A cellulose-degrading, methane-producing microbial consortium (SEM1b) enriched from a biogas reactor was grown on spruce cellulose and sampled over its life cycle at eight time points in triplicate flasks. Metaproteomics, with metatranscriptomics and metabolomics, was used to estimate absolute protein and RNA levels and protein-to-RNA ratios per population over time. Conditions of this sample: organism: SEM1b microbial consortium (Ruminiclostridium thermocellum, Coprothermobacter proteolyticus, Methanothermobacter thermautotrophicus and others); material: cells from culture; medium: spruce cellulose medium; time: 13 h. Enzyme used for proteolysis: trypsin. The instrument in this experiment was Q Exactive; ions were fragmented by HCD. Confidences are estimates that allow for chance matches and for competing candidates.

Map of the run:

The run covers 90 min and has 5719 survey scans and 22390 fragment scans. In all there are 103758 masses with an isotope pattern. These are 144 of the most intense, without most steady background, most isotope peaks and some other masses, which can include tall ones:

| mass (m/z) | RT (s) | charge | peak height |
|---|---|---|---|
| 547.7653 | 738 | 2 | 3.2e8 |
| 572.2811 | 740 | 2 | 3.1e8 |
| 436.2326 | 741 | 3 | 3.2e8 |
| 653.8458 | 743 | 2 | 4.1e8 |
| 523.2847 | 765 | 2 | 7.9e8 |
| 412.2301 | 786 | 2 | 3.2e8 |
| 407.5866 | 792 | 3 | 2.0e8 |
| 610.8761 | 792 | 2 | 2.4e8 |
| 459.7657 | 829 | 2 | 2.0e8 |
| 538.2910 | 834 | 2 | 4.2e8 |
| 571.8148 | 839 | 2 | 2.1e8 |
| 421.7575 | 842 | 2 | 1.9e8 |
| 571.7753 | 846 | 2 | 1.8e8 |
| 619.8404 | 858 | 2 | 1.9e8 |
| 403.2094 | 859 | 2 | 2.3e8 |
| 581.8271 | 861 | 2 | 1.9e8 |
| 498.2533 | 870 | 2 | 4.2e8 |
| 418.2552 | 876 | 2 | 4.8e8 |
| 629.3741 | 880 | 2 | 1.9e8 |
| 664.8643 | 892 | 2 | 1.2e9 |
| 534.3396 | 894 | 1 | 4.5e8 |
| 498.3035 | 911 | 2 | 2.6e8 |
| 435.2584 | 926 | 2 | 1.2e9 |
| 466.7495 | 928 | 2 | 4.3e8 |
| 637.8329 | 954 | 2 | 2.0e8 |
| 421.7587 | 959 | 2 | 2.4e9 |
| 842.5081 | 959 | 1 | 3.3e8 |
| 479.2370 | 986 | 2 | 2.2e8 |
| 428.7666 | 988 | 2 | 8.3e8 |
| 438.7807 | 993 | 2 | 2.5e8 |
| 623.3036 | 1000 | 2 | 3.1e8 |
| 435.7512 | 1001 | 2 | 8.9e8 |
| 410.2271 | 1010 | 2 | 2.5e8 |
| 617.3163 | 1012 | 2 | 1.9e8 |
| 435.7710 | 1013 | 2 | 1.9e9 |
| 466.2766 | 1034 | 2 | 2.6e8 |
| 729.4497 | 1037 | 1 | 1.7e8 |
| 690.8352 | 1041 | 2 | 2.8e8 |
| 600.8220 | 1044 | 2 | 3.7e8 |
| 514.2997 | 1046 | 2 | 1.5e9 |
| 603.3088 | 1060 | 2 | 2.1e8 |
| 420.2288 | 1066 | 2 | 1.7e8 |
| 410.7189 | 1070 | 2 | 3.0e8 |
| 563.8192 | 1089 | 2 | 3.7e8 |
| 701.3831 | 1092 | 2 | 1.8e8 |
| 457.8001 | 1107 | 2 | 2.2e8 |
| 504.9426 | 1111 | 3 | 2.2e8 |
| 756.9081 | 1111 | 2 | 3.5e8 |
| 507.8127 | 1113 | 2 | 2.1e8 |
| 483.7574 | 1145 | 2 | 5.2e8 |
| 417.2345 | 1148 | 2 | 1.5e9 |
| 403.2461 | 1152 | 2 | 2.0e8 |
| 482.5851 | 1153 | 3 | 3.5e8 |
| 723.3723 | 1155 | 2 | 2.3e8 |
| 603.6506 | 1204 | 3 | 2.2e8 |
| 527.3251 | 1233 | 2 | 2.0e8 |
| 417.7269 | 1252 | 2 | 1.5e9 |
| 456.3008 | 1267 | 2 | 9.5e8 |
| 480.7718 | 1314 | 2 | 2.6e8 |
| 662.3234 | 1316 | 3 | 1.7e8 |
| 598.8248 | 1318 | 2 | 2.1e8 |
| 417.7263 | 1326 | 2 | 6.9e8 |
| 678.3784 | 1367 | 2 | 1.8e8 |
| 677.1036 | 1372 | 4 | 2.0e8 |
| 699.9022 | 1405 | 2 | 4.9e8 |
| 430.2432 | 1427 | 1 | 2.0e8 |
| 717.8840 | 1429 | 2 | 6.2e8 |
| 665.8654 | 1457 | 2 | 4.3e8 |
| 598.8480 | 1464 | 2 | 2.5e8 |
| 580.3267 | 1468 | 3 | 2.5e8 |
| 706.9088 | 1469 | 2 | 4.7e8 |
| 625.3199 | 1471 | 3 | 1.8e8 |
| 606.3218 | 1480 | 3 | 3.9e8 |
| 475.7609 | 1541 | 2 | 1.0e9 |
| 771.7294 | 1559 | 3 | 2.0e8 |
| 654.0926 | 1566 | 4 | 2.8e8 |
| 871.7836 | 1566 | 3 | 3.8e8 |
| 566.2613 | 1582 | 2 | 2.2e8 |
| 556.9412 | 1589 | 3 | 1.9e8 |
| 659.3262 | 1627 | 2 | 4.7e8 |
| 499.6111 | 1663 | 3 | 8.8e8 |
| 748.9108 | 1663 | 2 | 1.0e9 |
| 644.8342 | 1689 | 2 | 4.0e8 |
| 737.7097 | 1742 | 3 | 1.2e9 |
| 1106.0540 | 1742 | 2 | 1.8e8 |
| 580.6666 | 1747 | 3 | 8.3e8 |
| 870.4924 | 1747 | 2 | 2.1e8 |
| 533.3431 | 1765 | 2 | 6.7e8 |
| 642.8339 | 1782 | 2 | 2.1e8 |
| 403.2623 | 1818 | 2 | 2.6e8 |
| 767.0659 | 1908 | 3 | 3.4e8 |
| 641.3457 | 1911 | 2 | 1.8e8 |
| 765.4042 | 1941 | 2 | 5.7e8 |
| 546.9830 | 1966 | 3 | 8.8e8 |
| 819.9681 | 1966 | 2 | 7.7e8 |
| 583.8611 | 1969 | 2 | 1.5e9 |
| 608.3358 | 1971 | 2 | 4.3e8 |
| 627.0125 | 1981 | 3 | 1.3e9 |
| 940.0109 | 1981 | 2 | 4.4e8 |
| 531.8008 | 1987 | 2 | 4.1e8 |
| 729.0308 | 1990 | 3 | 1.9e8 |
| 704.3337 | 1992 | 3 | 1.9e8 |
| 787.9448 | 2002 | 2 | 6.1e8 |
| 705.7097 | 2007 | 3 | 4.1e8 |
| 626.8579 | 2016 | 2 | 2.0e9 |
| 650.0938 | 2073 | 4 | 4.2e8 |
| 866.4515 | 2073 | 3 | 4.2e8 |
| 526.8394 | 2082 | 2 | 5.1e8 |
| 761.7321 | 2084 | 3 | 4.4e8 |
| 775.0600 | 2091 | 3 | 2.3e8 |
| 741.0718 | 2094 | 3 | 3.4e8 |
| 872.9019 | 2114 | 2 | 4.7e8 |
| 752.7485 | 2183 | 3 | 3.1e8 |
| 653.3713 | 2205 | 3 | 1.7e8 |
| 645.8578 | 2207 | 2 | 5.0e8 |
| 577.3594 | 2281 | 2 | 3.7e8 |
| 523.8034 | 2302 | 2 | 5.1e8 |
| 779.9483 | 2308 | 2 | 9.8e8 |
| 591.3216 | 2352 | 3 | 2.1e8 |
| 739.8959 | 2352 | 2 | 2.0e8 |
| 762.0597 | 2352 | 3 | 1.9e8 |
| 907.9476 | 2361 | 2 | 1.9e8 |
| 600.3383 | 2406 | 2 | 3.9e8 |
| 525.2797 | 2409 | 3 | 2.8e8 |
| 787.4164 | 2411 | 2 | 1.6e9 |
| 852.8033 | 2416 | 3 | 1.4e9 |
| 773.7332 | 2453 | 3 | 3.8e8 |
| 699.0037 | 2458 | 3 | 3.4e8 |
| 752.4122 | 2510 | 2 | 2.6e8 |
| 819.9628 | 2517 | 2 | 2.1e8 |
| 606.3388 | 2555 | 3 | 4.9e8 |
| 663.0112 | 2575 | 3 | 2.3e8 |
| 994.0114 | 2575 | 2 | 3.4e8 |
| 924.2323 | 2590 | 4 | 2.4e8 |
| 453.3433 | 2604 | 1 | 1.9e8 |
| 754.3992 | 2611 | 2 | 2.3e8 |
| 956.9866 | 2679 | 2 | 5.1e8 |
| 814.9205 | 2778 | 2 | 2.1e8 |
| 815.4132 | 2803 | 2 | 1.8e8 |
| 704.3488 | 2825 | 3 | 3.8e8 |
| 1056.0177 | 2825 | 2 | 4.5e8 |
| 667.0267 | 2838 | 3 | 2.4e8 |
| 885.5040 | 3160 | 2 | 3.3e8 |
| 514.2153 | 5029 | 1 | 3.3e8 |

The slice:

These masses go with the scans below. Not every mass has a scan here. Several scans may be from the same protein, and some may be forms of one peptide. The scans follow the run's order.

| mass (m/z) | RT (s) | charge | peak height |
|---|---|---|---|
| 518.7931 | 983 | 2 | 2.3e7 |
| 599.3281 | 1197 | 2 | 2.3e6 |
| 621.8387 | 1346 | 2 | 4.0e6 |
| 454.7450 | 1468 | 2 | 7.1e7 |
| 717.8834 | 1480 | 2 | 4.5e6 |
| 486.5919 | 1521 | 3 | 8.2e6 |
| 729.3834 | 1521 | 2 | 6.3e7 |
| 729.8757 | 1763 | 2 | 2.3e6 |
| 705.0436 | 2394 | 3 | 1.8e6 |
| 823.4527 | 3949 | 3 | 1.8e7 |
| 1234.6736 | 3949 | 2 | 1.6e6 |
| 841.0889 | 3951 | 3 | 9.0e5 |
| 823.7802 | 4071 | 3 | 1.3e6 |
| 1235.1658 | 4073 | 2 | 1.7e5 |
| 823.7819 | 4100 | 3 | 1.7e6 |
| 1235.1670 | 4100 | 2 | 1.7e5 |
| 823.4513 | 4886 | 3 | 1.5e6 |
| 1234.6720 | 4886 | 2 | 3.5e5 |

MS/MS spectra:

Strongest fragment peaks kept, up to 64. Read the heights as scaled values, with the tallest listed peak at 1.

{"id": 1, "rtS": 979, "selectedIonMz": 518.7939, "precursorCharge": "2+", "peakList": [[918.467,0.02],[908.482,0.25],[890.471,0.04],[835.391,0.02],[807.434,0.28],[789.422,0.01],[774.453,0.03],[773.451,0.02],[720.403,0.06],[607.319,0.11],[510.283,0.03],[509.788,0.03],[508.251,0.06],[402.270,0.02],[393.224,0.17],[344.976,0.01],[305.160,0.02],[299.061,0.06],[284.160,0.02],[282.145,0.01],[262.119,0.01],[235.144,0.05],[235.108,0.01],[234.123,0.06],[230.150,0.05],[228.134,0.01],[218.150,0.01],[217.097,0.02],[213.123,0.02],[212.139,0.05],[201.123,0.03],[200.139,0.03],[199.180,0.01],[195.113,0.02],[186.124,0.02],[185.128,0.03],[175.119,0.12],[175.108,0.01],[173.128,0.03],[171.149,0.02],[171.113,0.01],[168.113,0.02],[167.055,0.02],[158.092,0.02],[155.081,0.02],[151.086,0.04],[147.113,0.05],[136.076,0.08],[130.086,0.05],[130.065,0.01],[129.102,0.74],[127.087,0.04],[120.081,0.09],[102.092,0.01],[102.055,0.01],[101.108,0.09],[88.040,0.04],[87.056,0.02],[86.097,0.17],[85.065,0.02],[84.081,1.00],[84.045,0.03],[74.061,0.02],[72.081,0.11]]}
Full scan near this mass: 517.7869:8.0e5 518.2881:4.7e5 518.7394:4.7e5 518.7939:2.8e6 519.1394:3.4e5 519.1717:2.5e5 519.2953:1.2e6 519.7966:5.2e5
Peptide call: KTSIVDAFR 99%
Protein: Cell division protein FtsZ (ftsZ, A3DCK4, Acetivibrio thermocellus)
Peak labels:
72.081 → imm. V
74.061 → imm. T
84.081 → imm. K-NH3
86.097 → imm. L/I
88.040 → imm. D
101.108 → a1
120.081 → imm. F
158.092 → y1-NH3
175.119 → y1
212.139 → b2-H2O
213.123 → b2-NH3
230.150 → b2
305.160 → y2-NH3
393.224 → y3
508.251 → y4
509.788 → precursor-H2O 2+
510.283 → precursor-NH3 2+
607.319 → y5
720.403 → y6
789.422 → y7-H2O
807.434 → y7
890.471 → y8-H2O
908.482 → y8

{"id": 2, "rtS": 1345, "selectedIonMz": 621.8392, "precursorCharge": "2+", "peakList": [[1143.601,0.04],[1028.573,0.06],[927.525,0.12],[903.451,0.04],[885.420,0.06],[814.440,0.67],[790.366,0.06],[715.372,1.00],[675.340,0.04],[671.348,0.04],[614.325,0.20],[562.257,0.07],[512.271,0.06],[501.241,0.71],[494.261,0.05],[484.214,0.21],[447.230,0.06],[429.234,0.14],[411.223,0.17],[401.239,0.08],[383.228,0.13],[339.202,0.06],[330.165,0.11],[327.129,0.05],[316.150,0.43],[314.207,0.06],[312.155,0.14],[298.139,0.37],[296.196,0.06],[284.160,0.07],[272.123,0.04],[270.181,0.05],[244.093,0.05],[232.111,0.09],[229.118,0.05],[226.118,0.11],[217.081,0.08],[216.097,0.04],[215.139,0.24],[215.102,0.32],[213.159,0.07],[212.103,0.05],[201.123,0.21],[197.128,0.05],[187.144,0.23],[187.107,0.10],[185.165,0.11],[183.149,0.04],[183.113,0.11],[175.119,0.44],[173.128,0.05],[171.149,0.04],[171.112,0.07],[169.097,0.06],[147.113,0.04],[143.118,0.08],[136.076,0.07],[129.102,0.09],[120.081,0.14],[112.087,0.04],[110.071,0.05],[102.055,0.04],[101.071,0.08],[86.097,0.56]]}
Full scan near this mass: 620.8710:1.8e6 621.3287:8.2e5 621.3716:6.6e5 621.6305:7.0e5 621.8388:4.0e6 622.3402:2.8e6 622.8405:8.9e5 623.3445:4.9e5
Peptide call: VDTLVTIPNDR 99%
Protein: Cell division protein FtsZ (ftsZ, A3DCK4, Acetivibrio thermocellus)
Peak labels:
86.097 → imm. L/I
112.087 → imm. R-NH3
173.128 → internal VT-CO
175.119 → y1
183.113 → internal VT-H2O
185.165 → internal LV-CO
187.107 → a2
187.144 → internal TL-CO
197.128 → internal TL-H2O
201.123 → internal VT
212.103 → internal PN
213.159 → internal LV
215.102 → b2
215.139 → internal TL
217.081 → internal DT
296.196 → internal TLV-H2O
298.139 → b3-H2O
312.155 → internal DTL-H2O
314.207 → internal TLV
316.150 → b3
327.129 → internal PND
330.165 → internal DTL
401.239 → a4
411.223 → b4-H2O
429.234 → b4
484.214 → y4-NH3
501.241 → y4
614.325 → y5
715.372 → y6
814.440 → y7
927.525 → y8
1028.573 → y9
1143.601 → y10

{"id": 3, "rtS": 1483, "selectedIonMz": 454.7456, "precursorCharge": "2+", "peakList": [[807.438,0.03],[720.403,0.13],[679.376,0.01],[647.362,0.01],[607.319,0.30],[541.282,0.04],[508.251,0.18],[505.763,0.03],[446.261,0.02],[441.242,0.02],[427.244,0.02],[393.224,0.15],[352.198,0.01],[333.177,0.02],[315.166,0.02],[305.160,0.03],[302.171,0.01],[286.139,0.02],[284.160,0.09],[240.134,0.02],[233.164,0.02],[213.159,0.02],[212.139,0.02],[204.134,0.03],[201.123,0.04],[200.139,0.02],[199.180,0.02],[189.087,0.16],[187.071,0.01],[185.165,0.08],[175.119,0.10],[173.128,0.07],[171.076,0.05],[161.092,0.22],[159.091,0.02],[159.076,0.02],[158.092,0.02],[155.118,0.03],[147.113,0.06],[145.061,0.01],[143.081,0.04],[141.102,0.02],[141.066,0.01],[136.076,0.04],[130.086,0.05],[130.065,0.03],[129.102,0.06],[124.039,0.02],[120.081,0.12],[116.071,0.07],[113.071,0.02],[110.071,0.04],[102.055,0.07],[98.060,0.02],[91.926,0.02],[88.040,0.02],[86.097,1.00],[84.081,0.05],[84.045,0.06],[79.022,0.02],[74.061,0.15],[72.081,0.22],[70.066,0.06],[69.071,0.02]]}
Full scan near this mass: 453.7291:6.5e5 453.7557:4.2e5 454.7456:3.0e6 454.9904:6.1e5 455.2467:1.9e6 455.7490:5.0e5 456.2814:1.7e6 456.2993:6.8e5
Relative to scan 1, the neutral mass is about 128.10 Da lighter. The peaks in common include scan 1's y1, y3, y4, y5, y6 and y7.
Peptide call: TSIVDAFR 99%
Protein: Cell division protein FtsZ (ftsZ, A3DCK4, Acetivibrio thermocellus)
Peak labels:
72.081 → imm. V
74.061 → a1
86.097 → imm. L/I
88.040 → imm. D
120.081 → imm. F
158.092 → y1-NH3
159.076 → internal DA-CO
161.092 → a2
171.076 → b2-H2O
173.128 → internal SI-CO
175.119 → y1
185.165 → internal IV-CO
187.071 → internal DA
189.087 → b2
201.123 → internal SI
213.159 → internal IV
284.160 → b3-H2O
286.139 → internal VDA
302.171 → b3
305.160 → y2-NH3
393.224 → y3
508.251 → y4
607.319 → y5
720.403 → y6
807.438 → y7

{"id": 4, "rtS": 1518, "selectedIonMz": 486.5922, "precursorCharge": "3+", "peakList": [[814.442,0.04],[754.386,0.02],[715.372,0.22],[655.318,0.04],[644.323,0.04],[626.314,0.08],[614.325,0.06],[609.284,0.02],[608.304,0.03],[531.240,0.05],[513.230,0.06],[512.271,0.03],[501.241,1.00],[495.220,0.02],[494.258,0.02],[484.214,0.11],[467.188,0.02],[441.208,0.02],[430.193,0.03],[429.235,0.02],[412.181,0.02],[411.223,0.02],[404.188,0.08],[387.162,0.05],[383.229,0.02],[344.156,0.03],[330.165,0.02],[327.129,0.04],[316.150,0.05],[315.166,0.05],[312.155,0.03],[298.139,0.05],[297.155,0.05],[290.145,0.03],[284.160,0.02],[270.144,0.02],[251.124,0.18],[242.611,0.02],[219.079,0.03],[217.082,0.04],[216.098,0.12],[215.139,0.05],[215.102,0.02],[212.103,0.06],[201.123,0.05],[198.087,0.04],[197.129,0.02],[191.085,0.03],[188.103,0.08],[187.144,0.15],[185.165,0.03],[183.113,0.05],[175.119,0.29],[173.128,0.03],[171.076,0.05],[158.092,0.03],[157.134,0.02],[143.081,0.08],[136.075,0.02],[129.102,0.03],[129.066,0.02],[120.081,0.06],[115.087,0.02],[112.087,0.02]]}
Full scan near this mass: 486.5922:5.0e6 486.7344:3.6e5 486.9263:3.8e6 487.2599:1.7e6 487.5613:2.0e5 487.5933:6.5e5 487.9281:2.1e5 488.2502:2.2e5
Relative to scan 2, this peptide measures about 215.09 Da heavier. Shared peaks include that scan's y1, y4, y5, y6 and y7. Moved by the same mass: that scan's b2 to 430.193 (b4 here), b3 to 531.240 (b5 here), b4 to 644.323 (b6 here).
Peptide call: NTVDTLVTIPNDR 99%
Protein: Cell division protein FtsZ (ftsZ, A3DCK4, Acetivibrio thermocellus)
Peak labels:
112.087 → imm. R-NH3
158.092 → y1-NH3
173.128 → internal TV-CO
175.119 → y1
183.113 → internal TV-H2O
187.144 → internal TL-CO
188.103 → a2
197.129 → internal TL-H2O
198.087 → b2-H2O
201.123 → internal TV
212.103 → internal PN
215.102 → internal VD
215.139 → internal TL
216.098 → b2
217.082 → internal DT
242.611 → y4-NH3 2+
251.124 → y4 2+
290.145 → y2
297.155 → b3-H2O
298.139 → b3-NH3
312.155 → internal DTL-H2O
315.166 → b3
316.150 → internal TVD
327.129 → internal PND
330.165 → internal DTL
387.162 → y3-NH3
404.188 → y3
412.181 → b4-H2O
429.235 → internal VDTL
430.193 → b4
484.214 → y4-NH3
501.241 → y4
513.230 → b5-H2O
531.240 → b5
614.325 → y5
626.314 → b6-H2O
644.323 → b6
715.372 → y6
814.442 → y7

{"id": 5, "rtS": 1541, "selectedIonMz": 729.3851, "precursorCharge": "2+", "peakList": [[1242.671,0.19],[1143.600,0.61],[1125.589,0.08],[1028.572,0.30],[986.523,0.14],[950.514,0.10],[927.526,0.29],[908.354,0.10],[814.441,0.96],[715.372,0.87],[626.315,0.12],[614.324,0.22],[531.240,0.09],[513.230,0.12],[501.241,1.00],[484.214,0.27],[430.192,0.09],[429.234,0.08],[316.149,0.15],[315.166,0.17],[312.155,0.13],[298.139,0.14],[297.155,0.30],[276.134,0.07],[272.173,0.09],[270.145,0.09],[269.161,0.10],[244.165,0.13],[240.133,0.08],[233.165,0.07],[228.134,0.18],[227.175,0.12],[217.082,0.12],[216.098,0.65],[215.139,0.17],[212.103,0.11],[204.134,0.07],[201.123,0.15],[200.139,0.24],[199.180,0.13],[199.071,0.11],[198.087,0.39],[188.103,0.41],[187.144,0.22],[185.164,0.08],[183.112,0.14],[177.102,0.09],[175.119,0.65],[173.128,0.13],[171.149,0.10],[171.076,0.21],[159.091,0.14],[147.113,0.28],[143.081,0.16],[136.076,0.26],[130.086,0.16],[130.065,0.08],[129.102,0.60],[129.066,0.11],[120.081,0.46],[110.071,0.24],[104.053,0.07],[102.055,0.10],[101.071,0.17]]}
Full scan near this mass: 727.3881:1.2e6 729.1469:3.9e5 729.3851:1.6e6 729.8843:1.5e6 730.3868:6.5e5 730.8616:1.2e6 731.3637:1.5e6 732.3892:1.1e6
Same neutral mass as scan 4, at another charge and at about the same time. The peaks in common include that scan's b3, b4, b5, y1, y4, y5, y6 and y7.
Peptide call: NTVDTLVTIPNDR 99%
Protein: Cell division protein FtsZ (ftsZ, A3DCK4, Acetivibrio thermocellus)
Peak labels:
173.128 → internal TV-CO
175.119 → y1
183.112 → internal TV-H2O
187.144 → internal TL-CO
188.103 → a2
198.087 → b2-H2O
199.071 → b2-NH3
201.123 → internal TV
212.103 → internal PN
215.139 → internal TL
216.098 → b2
217.082 → internal DT
297.155 → b3-H2O
298.139 → b3-NH3
315.166 → b3
316.149 → internal TVD
429.234 → internal VDTL
430.192 → b4
484.214 → y4-NH3
501.241 → y4
513.230 → b5-H2O
531.240 → b5
614.324 → y5
626.315 → b6-H2O
715.372 → y6
814.441 → y7
927.526 → y8
1028.572 → y9
1125.589 → y10-H2O
1143.600 → y10
1242.671 → y11

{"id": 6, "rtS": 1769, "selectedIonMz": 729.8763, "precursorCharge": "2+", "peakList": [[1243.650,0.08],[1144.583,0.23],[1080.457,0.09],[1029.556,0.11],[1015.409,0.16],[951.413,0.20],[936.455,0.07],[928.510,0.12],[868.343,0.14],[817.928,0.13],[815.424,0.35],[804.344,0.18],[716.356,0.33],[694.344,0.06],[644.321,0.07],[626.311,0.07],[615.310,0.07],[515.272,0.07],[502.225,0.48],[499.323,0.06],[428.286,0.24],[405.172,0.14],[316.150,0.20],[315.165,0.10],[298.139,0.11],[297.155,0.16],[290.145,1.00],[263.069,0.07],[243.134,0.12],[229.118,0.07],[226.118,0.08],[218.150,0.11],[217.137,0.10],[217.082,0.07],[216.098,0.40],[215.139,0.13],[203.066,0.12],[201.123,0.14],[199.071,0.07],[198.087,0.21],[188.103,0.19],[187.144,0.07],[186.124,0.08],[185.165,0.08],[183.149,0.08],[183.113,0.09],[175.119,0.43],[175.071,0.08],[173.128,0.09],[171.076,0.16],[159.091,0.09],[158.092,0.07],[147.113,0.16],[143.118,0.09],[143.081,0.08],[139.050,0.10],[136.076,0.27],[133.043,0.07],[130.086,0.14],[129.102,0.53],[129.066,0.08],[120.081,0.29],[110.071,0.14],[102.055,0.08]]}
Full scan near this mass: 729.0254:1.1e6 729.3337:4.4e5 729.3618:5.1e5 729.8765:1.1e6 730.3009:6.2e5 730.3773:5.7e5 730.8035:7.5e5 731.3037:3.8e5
Relative to scan 5, this peptide measures about 0.98 Da heavier. The peaks in common include scan 5's b2, b3 and y1. Shifted by that mass: that scan's y4 to 502.225, y5 to 615.310, y6 to 716.356, y7 to 815.424, y8 to 928.510.
Peptide call: NTVDTLVTIPN(deam)DR 99%
Protein: Cell division protein FtsZ (ftsZ, A3DCK4, Acetivibrio thermocellus)
Peak labels:
158.092 → y1-NH3
173.128 → internal TV-CO
175.119 → y1
183.113 → internal TV-H2O
187.144 → internal TL-CO
188.103 → a2
198.087 → b2-H2O
199.071 → b2-NH3
201.123 → internal TV
215.139 → internal TL
216.098 → b2
217.082 → internal DT
290.145 → y2
297.155 → b3-H2O
298.139 → b3-NH3
315.165 → b3
316.150 → internal TVD
405.172 → y3
502.225 → y4
615.310 → y5
626.311 → b6-H2O
644.321 → b6
716.356 → y6
815.424 → y7
928.510 → y8
1029.556 → y9
1144.583 → y10
1243.650 → y11

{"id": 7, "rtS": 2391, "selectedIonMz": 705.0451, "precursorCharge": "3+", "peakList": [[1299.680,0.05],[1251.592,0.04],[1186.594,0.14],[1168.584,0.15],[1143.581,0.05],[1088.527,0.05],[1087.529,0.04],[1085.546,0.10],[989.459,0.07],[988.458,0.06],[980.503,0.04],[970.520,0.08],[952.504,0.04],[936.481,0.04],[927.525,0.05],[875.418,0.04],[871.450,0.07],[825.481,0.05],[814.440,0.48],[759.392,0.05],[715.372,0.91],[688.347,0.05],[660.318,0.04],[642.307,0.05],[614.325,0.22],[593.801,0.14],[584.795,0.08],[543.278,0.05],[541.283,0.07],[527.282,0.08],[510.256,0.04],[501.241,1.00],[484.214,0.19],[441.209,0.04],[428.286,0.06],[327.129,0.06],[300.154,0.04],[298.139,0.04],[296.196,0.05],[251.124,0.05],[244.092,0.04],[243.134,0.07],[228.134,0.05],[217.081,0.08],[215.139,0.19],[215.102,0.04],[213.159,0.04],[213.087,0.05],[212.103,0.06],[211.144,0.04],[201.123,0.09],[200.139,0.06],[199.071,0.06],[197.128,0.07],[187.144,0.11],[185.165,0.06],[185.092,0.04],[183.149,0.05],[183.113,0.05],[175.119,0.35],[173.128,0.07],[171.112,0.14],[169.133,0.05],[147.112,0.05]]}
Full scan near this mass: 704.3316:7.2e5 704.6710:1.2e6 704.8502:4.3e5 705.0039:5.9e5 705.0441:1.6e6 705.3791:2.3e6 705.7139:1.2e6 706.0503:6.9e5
Compared with scan 5, this peptide measures about 655.36 Da heavier. Shared peaks include scan 5's y1, y4, y5, y6, y7 and y8. Moved by the same mass: scan 5's b2 to 871.450 (b8 here), b3 to 970.520 (b9 here), b4 to 1085.546 (b10 here), b5 to 1186.594 (b11 here).
Peptide call: GIENLKN(deam)TVDTLVTIPNDR 90%
Protein: Cell division protein FtsZ (ftsZ, A3DCK4, Acetivibrio thermocellus)
Peak labels:
171.112 → b2
173.128 → internal TV-CO
175.119 → y1
183.113 → internal TV-H2O
183.149 → internal IP-CO
185.165 → internal LV-CO
187.144 → internal TL-CO
197.128 → internal TL-H2O
199.071 → internal N(deam)T-H2O
200.139 → internal NL-CO
201.123 → internal TV
211.144 → internal IP
212.103 → internal PN
213.159 → internal LV
215.102 → internal VD
215.139 → internal TL
217.081 → internal N(deam)T
228.134 → internal NL
243.134 → internal IE
244.092 → internal EN
251.124 → y4 2+
300.154 → b3
327.129 → internal PND
484.214 → y4-NH3
501.241 → y4
510.256 → b5-NH3
527.282 → b5
543.278 → b10 2+
584.795 → b11-H2O 2+
593.801 → b11 2+
614.325 → y5
715.372 → y6
814.440 → y7
871.450 → b8
927.525 → y8
952.504 → b9-H2O
970.520 → b9
1085.546 → b10
1168.584 → b11-H2O
1186.594 → b11
1299.680 → b12

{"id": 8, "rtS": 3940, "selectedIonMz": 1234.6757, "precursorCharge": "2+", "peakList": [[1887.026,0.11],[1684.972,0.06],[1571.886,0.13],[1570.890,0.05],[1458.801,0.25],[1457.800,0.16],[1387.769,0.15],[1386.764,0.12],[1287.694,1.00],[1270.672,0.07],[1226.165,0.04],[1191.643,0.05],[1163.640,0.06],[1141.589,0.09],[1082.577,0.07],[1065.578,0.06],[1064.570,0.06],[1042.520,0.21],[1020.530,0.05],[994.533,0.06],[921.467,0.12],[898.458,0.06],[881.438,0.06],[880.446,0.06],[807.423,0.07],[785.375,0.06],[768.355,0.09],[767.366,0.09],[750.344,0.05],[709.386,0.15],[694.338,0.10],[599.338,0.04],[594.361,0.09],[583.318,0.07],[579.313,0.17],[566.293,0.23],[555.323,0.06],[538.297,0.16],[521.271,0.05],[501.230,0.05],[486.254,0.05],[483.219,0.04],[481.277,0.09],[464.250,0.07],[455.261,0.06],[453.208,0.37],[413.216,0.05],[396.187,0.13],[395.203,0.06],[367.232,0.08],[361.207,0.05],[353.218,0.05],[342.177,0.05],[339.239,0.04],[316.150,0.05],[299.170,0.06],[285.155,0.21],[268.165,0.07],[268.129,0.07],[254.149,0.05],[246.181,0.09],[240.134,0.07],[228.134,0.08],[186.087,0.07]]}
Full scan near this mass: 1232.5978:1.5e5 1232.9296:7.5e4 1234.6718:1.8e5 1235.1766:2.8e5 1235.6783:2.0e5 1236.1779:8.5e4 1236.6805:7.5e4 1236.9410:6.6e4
Peptide call: QGVQGISDLIAVPGLVNLDFADVK 99%
Protein: Cell division protein FtsZ (ftsZ, A3DCK4, Acetivibrio thermocellus)
Peak labels:
186.087 → b2
228.134 → internal VQ
246.181 → y2
254.149 → internal VPG
268.129 → b3-NH3
268.165 → internal AVP
285.155 → b3
299.170 → internal QGI
316.150 → internal ISD
342.177 → internal GVQG
361.207 → y3
367.232 → internal VPGL
395.203 → b4-H2O
396.187 → b4-NH3
413.216 → b4
453.208 → b5-NH3
481.277 → internal PGLVN
555.323 → a6
566.293 → b6-NH3
579.313 → y5
583.318 → b6
594.361 → internal PGLVNL
694.338 → y6
767.366 → b8-H2O
768.355 → b8-NH3
785.375 → b8
807.423 → y7
880.446 → b9-H2O
881.438 → b9-NH3
898.458 → b9
921.467 → y8
1020.530 → y9
1064.570 → b11-H2O
1065.578 → b11-H2O isotope
1082.577 → b11
1163.640 → b12-H2O
1226.165 → precursor-NH3 2+
1270.672 → y12-NH3
1287.694 → y12
1386.764 → y13
1387.769 → y13 isotope
1457.800 → y14
1458.801 → y14 isotope
1570.890 → y15

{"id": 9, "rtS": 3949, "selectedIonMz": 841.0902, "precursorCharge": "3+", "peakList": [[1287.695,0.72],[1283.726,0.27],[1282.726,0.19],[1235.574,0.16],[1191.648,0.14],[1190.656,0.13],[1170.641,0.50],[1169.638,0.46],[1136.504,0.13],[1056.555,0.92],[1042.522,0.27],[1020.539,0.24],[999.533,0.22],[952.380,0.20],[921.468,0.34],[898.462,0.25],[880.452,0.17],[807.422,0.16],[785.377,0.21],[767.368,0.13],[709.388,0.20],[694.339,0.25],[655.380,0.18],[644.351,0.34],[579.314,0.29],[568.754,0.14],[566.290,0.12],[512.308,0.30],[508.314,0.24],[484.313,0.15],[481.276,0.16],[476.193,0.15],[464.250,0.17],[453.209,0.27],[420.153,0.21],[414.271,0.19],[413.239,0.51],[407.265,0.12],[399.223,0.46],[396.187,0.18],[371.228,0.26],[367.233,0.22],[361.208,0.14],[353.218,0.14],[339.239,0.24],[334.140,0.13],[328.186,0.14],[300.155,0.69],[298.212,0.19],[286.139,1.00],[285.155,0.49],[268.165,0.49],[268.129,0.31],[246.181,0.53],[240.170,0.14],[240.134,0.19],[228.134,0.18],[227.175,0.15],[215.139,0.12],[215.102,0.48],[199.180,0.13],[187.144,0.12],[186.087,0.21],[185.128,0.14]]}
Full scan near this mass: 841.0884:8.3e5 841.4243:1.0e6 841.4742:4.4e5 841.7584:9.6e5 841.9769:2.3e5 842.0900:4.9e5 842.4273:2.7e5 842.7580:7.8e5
Peptide call: no reliable match

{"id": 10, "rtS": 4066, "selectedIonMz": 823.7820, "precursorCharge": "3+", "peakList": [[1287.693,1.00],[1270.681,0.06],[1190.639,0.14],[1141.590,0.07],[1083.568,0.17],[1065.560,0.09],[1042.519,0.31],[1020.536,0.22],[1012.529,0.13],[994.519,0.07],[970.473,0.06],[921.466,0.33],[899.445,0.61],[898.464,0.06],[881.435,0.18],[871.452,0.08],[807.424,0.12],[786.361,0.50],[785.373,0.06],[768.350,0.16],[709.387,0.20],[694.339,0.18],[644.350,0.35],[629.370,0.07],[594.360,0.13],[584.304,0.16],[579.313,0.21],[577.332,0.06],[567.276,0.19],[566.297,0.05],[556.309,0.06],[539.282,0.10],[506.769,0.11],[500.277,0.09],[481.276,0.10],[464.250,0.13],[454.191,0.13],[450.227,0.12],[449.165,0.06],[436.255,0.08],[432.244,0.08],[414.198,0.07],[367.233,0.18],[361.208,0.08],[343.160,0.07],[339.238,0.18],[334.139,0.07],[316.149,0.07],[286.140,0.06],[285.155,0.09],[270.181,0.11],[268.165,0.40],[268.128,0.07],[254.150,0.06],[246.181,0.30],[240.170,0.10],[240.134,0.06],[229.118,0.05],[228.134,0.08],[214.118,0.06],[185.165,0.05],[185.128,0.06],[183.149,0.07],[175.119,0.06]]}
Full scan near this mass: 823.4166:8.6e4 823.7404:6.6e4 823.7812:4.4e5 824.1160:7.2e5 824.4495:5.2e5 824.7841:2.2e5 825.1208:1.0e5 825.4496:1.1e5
Relative to scan 8, the neutral mass is about 0.99 Da heavier. The peaks in common include scan 8's y2, y3, y5, y6, y7, y8, y9 and y12. Moved by the same mass: that scan's b4 to 414.198, b6 to 584.304, b8 to 786.361, b9 to 899.445, b11 to 1083.568.
Peptide call: QGVQ(deam)GISDLIAVPGLVNLDFADVK 85% / Q(deam)GVQGISDLIAVPGLVNLDFADVK 10%
Too few site-determining ions to place the modification firmly.
Protein: Cell division protein FtsZ (ftsZ, A3DCK4, Acetivibrio thermocellus)
Peak labels for the leading candidate:
185.128 → internal IA
214.118 → internal VN
228.134 → internal NL
229.118 → internal VQ(deam)
246.181 → y2
254.150 → internal VPG
268.128 → b3-NH3
268.165 → internal AVP
270.181 → internal GLV
285.155 → b3
286.140 → internal GVQ(deam)
316.149 → internal ISD
334.139 → internal DFA
343.160 → internal NLD
361.208 → y3
367.233 → internal VPGL
414.198 → b4
432.244 → y4
449.165 → internal DFAD
454.191 → b5-NH3
481.276 → internal PGLVN
556.309 → a6
566.297 → b6-H2O
567.276 → b6-NH3
579.313 → y5
584.304 → b6
594.360 → internal PGLVNL
644.350 → y12 2+
694.339 → y6
768.350 → b8-H2O
786.361 → b8
807.424 → y7
871.452 → a9
881.435 → b9-H2O
899.445 → b9
921.466 → y8
994.519 → b10-H2O
1012.529 → b10
1020.536 → y9
1065.560 → b11-H2O
1083.568 → b11
1190.639 → y11
1287.693 → y12

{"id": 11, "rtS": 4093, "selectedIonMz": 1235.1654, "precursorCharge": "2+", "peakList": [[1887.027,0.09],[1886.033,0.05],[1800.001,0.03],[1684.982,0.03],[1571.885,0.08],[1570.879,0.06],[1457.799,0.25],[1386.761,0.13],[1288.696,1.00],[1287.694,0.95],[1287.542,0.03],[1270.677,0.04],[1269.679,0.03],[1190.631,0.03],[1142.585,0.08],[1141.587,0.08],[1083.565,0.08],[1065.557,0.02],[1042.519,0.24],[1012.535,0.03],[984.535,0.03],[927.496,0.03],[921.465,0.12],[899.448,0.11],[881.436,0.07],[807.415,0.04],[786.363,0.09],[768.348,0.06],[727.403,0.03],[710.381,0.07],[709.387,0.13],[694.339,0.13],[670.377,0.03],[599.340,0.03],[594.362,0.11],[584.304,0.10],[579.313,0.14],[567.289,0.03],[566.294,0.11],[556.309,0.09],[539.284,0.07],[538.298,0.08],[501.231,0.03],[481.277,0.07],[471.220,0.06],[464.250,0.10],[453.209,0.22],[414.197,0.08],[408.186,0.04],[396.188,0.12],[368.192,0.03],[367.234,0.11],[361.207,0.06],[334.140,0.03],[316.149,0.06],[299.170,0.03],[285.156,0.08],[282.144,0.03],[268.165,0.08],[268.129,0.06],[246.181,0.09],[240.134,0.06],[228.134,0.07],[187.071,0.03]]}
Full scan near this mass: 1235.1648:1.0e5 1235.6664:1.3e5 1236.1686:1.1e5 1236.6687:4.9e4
The same neutral mass as scan 10, at another charge and at about the same time. A modification may sit on another residue here, which would move the fragments between the two sites. Shared peaks include that scan's b11, y2, y3, y5, y6, y8, y11 and y12.
Peptide call: Q(deam)GVQGISDLIAVPGLVNLDFADVK 98%
Protein: Cell division protein FtsZ (ftsZ, A3DCK4, Acetivibrio thermocellus)
Peak labels:
187.071 → b2
228.134 → internal VQ
246.181 → y2
268.129 → b3-H2O
268.165 → internal AVP
285.156 → internal GVQ
299.170 → internal QGI
316.149 → internal ISD
334.140 → internal DFA
361.207 → y3
367.234 → internal VPGL
396.188 → b4-H2O
414.197 → b4
453.209 → b5-H2O
471.220 → b5
481.277 → internal PGLVN
556.309 → a6
566.294 → b6-H2O
579.313 → y5
584.304 → b6
594.362 → internal PGLVNL
694.339 → y6
768.348 → b8-H2O
786.363 → b8
881.436 → b9-H2O
899.448 → b9
921.465 → y8
984.535 → a10
1012.535 → b10
1065.557 → b11-H2O
1083.565 → b11
1190.631 → y11
1269.679 → y12-H2O
1270.677 → y12-NH3
1287.694 → y12
1288.696 → y12 isotope
1386.761 → y13
1457.799 → y14
1570.879 → y15
1571.885 → y15 isotope
1886.033 → y18
1887.027 → y18 isotope

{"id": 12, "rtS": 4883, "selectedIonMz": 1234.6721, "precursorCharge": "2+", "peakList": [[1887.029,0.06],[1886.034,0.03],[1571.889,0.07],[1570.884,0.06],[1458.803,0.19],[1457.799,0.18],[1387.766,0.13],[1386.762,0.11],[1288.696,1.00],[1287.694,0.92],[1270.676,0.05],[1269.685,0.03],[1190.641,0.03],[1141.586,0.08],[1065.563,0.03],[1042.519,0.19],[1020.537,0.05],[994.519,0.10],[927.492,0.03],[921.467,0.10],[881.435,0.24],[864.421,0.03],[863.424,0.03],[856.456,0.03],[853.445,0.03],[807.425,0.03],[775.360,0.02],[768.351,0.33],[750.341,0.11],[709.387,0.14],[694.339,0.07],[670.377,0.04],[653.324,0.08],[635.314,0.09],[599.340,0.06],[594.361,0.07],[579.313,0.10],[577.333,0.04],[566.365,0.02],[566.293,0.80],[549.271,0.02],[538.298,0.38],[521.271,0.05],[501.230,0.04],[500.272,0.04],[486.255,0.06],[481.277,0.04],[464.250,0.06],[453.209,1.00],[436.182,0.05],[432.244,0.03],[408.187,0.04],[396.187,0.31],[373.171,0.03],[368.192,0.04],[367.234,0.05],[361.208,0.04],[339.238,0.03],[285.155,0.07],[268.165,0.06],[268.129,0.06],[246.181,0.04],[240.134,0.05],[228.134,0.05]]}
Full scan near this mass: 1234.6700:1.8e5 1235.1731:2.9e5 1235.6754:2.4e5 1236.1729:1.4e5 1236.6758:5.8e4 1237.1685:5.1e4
Same precursor as scan 8, but 16 min later. The peaks in common include scan 8's y6, y7, y8, y9, y12, y13, y14 and y15.
Peptide call: QGVQGISDLIAVPGLVNLDFADVK 99%
Protein: Cell division protein FtsZ (ftsZ, A3DCK4, Acetivibrio thermocellus)
Peak labels:
228.134 → internal VQ
246.181 → y2
268.129 → b3-NH3
268.165 → internal AVP
285.155 → b3
361.208 → y3
367.234 → internal VPGL
373.171 → internal GISD
396.187 → b4-NH3
432.244 → y4
453.209 → b5-NH3
481.277 → internal PGLVN
566.293 → b6-NH3
579.313 → y5
594.361 → internal PGLVNL
653.324 → b7-NH3
694.339 → y6
768.351 → b8-NH3
807.425 → y7
881.435 → b9-NH3
921.467 → y8
994.519 → b10-NH3
1020.537 → y9
1065.563 → b11-NH3
1190.641 → y11
1269.685 → y12-H2O
1270.676 → y12-NH3
1287.694 → y12
1288.696 → y12 isotope
1386.762 → y13
1387.766 → y13 isotope
1457.799 → y14
1458.803 → y14 isotope
1570.884 → y15
1571.889 → y15 isotope
1886.034 → y18
1887.029 → y18 isotope

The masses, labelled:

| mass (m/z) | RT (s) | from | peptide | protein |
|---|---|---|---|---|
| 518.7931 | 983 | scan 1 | KTSIVDAFR | ftsZ |
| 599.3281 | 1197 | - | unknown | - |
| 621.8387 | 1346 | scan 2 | VDTLVTIPNDR | ftsZ |
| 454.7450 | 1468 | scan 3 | TSIVDAFR | ftsZ |
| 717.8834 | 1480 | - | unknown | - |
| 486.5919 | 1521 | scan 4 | NTVDTLVTIPNDR | ftsZ |
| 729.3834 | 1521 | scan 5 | NTVDTLVTIPNDR | ftsZ |
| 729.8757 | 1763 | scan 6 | NTVDTLVTIPN(deam)DR | ftsZ |
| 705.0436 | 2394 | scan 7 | GIENLKN(deam)TVDTLVTIPNDR | ftsZ |
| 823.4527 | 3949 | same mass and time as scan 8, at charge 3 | QGVQGISDLIAVPGLVNLDFADVK | ftsZ |
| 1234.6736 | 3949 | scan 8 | QGVQGISDLIAVPGLVNLDFADVK | ftsZ |
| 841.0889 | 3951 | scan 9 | unknown | - |
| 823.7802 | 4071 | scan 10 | QGVQ(deam)GISDLIAVPGLVNLDFADVK (site uncertain) | ftsZ |
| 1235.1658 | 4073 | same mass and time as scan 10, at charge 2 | QGVQ(deam)GISDLIAVPGLVNLDFADVK (site uncertain) | ftsZ |
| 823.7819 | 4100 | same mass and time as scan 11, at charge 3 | Q(deam)GVQGISDLIAVPGLVNLDFADVK | ftsZ |
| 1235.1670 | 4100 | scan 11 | Q(deam)GVQGISDLIAVPGLVNLDFADVK | ftsZ |
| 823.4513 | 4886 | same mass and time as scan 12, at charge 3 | QGVQGISDLIAVPGLVNLDFADVK | ftsZ |
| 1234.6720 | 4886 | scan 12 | QGVQGISDLIAVPGLVNLDFADVK | ftsZ |

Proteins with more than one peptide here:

- Scans 1, 2, 3, 4, 5, 6, 7, 8, 10, 11 and 12: 6 peptides of Cell division protein FtsZ (ftsZ, A3DCK4, Acetivibrio thermocellus). These scans cover residues 162-180, 188-196 and 204-227 of its 376 residues.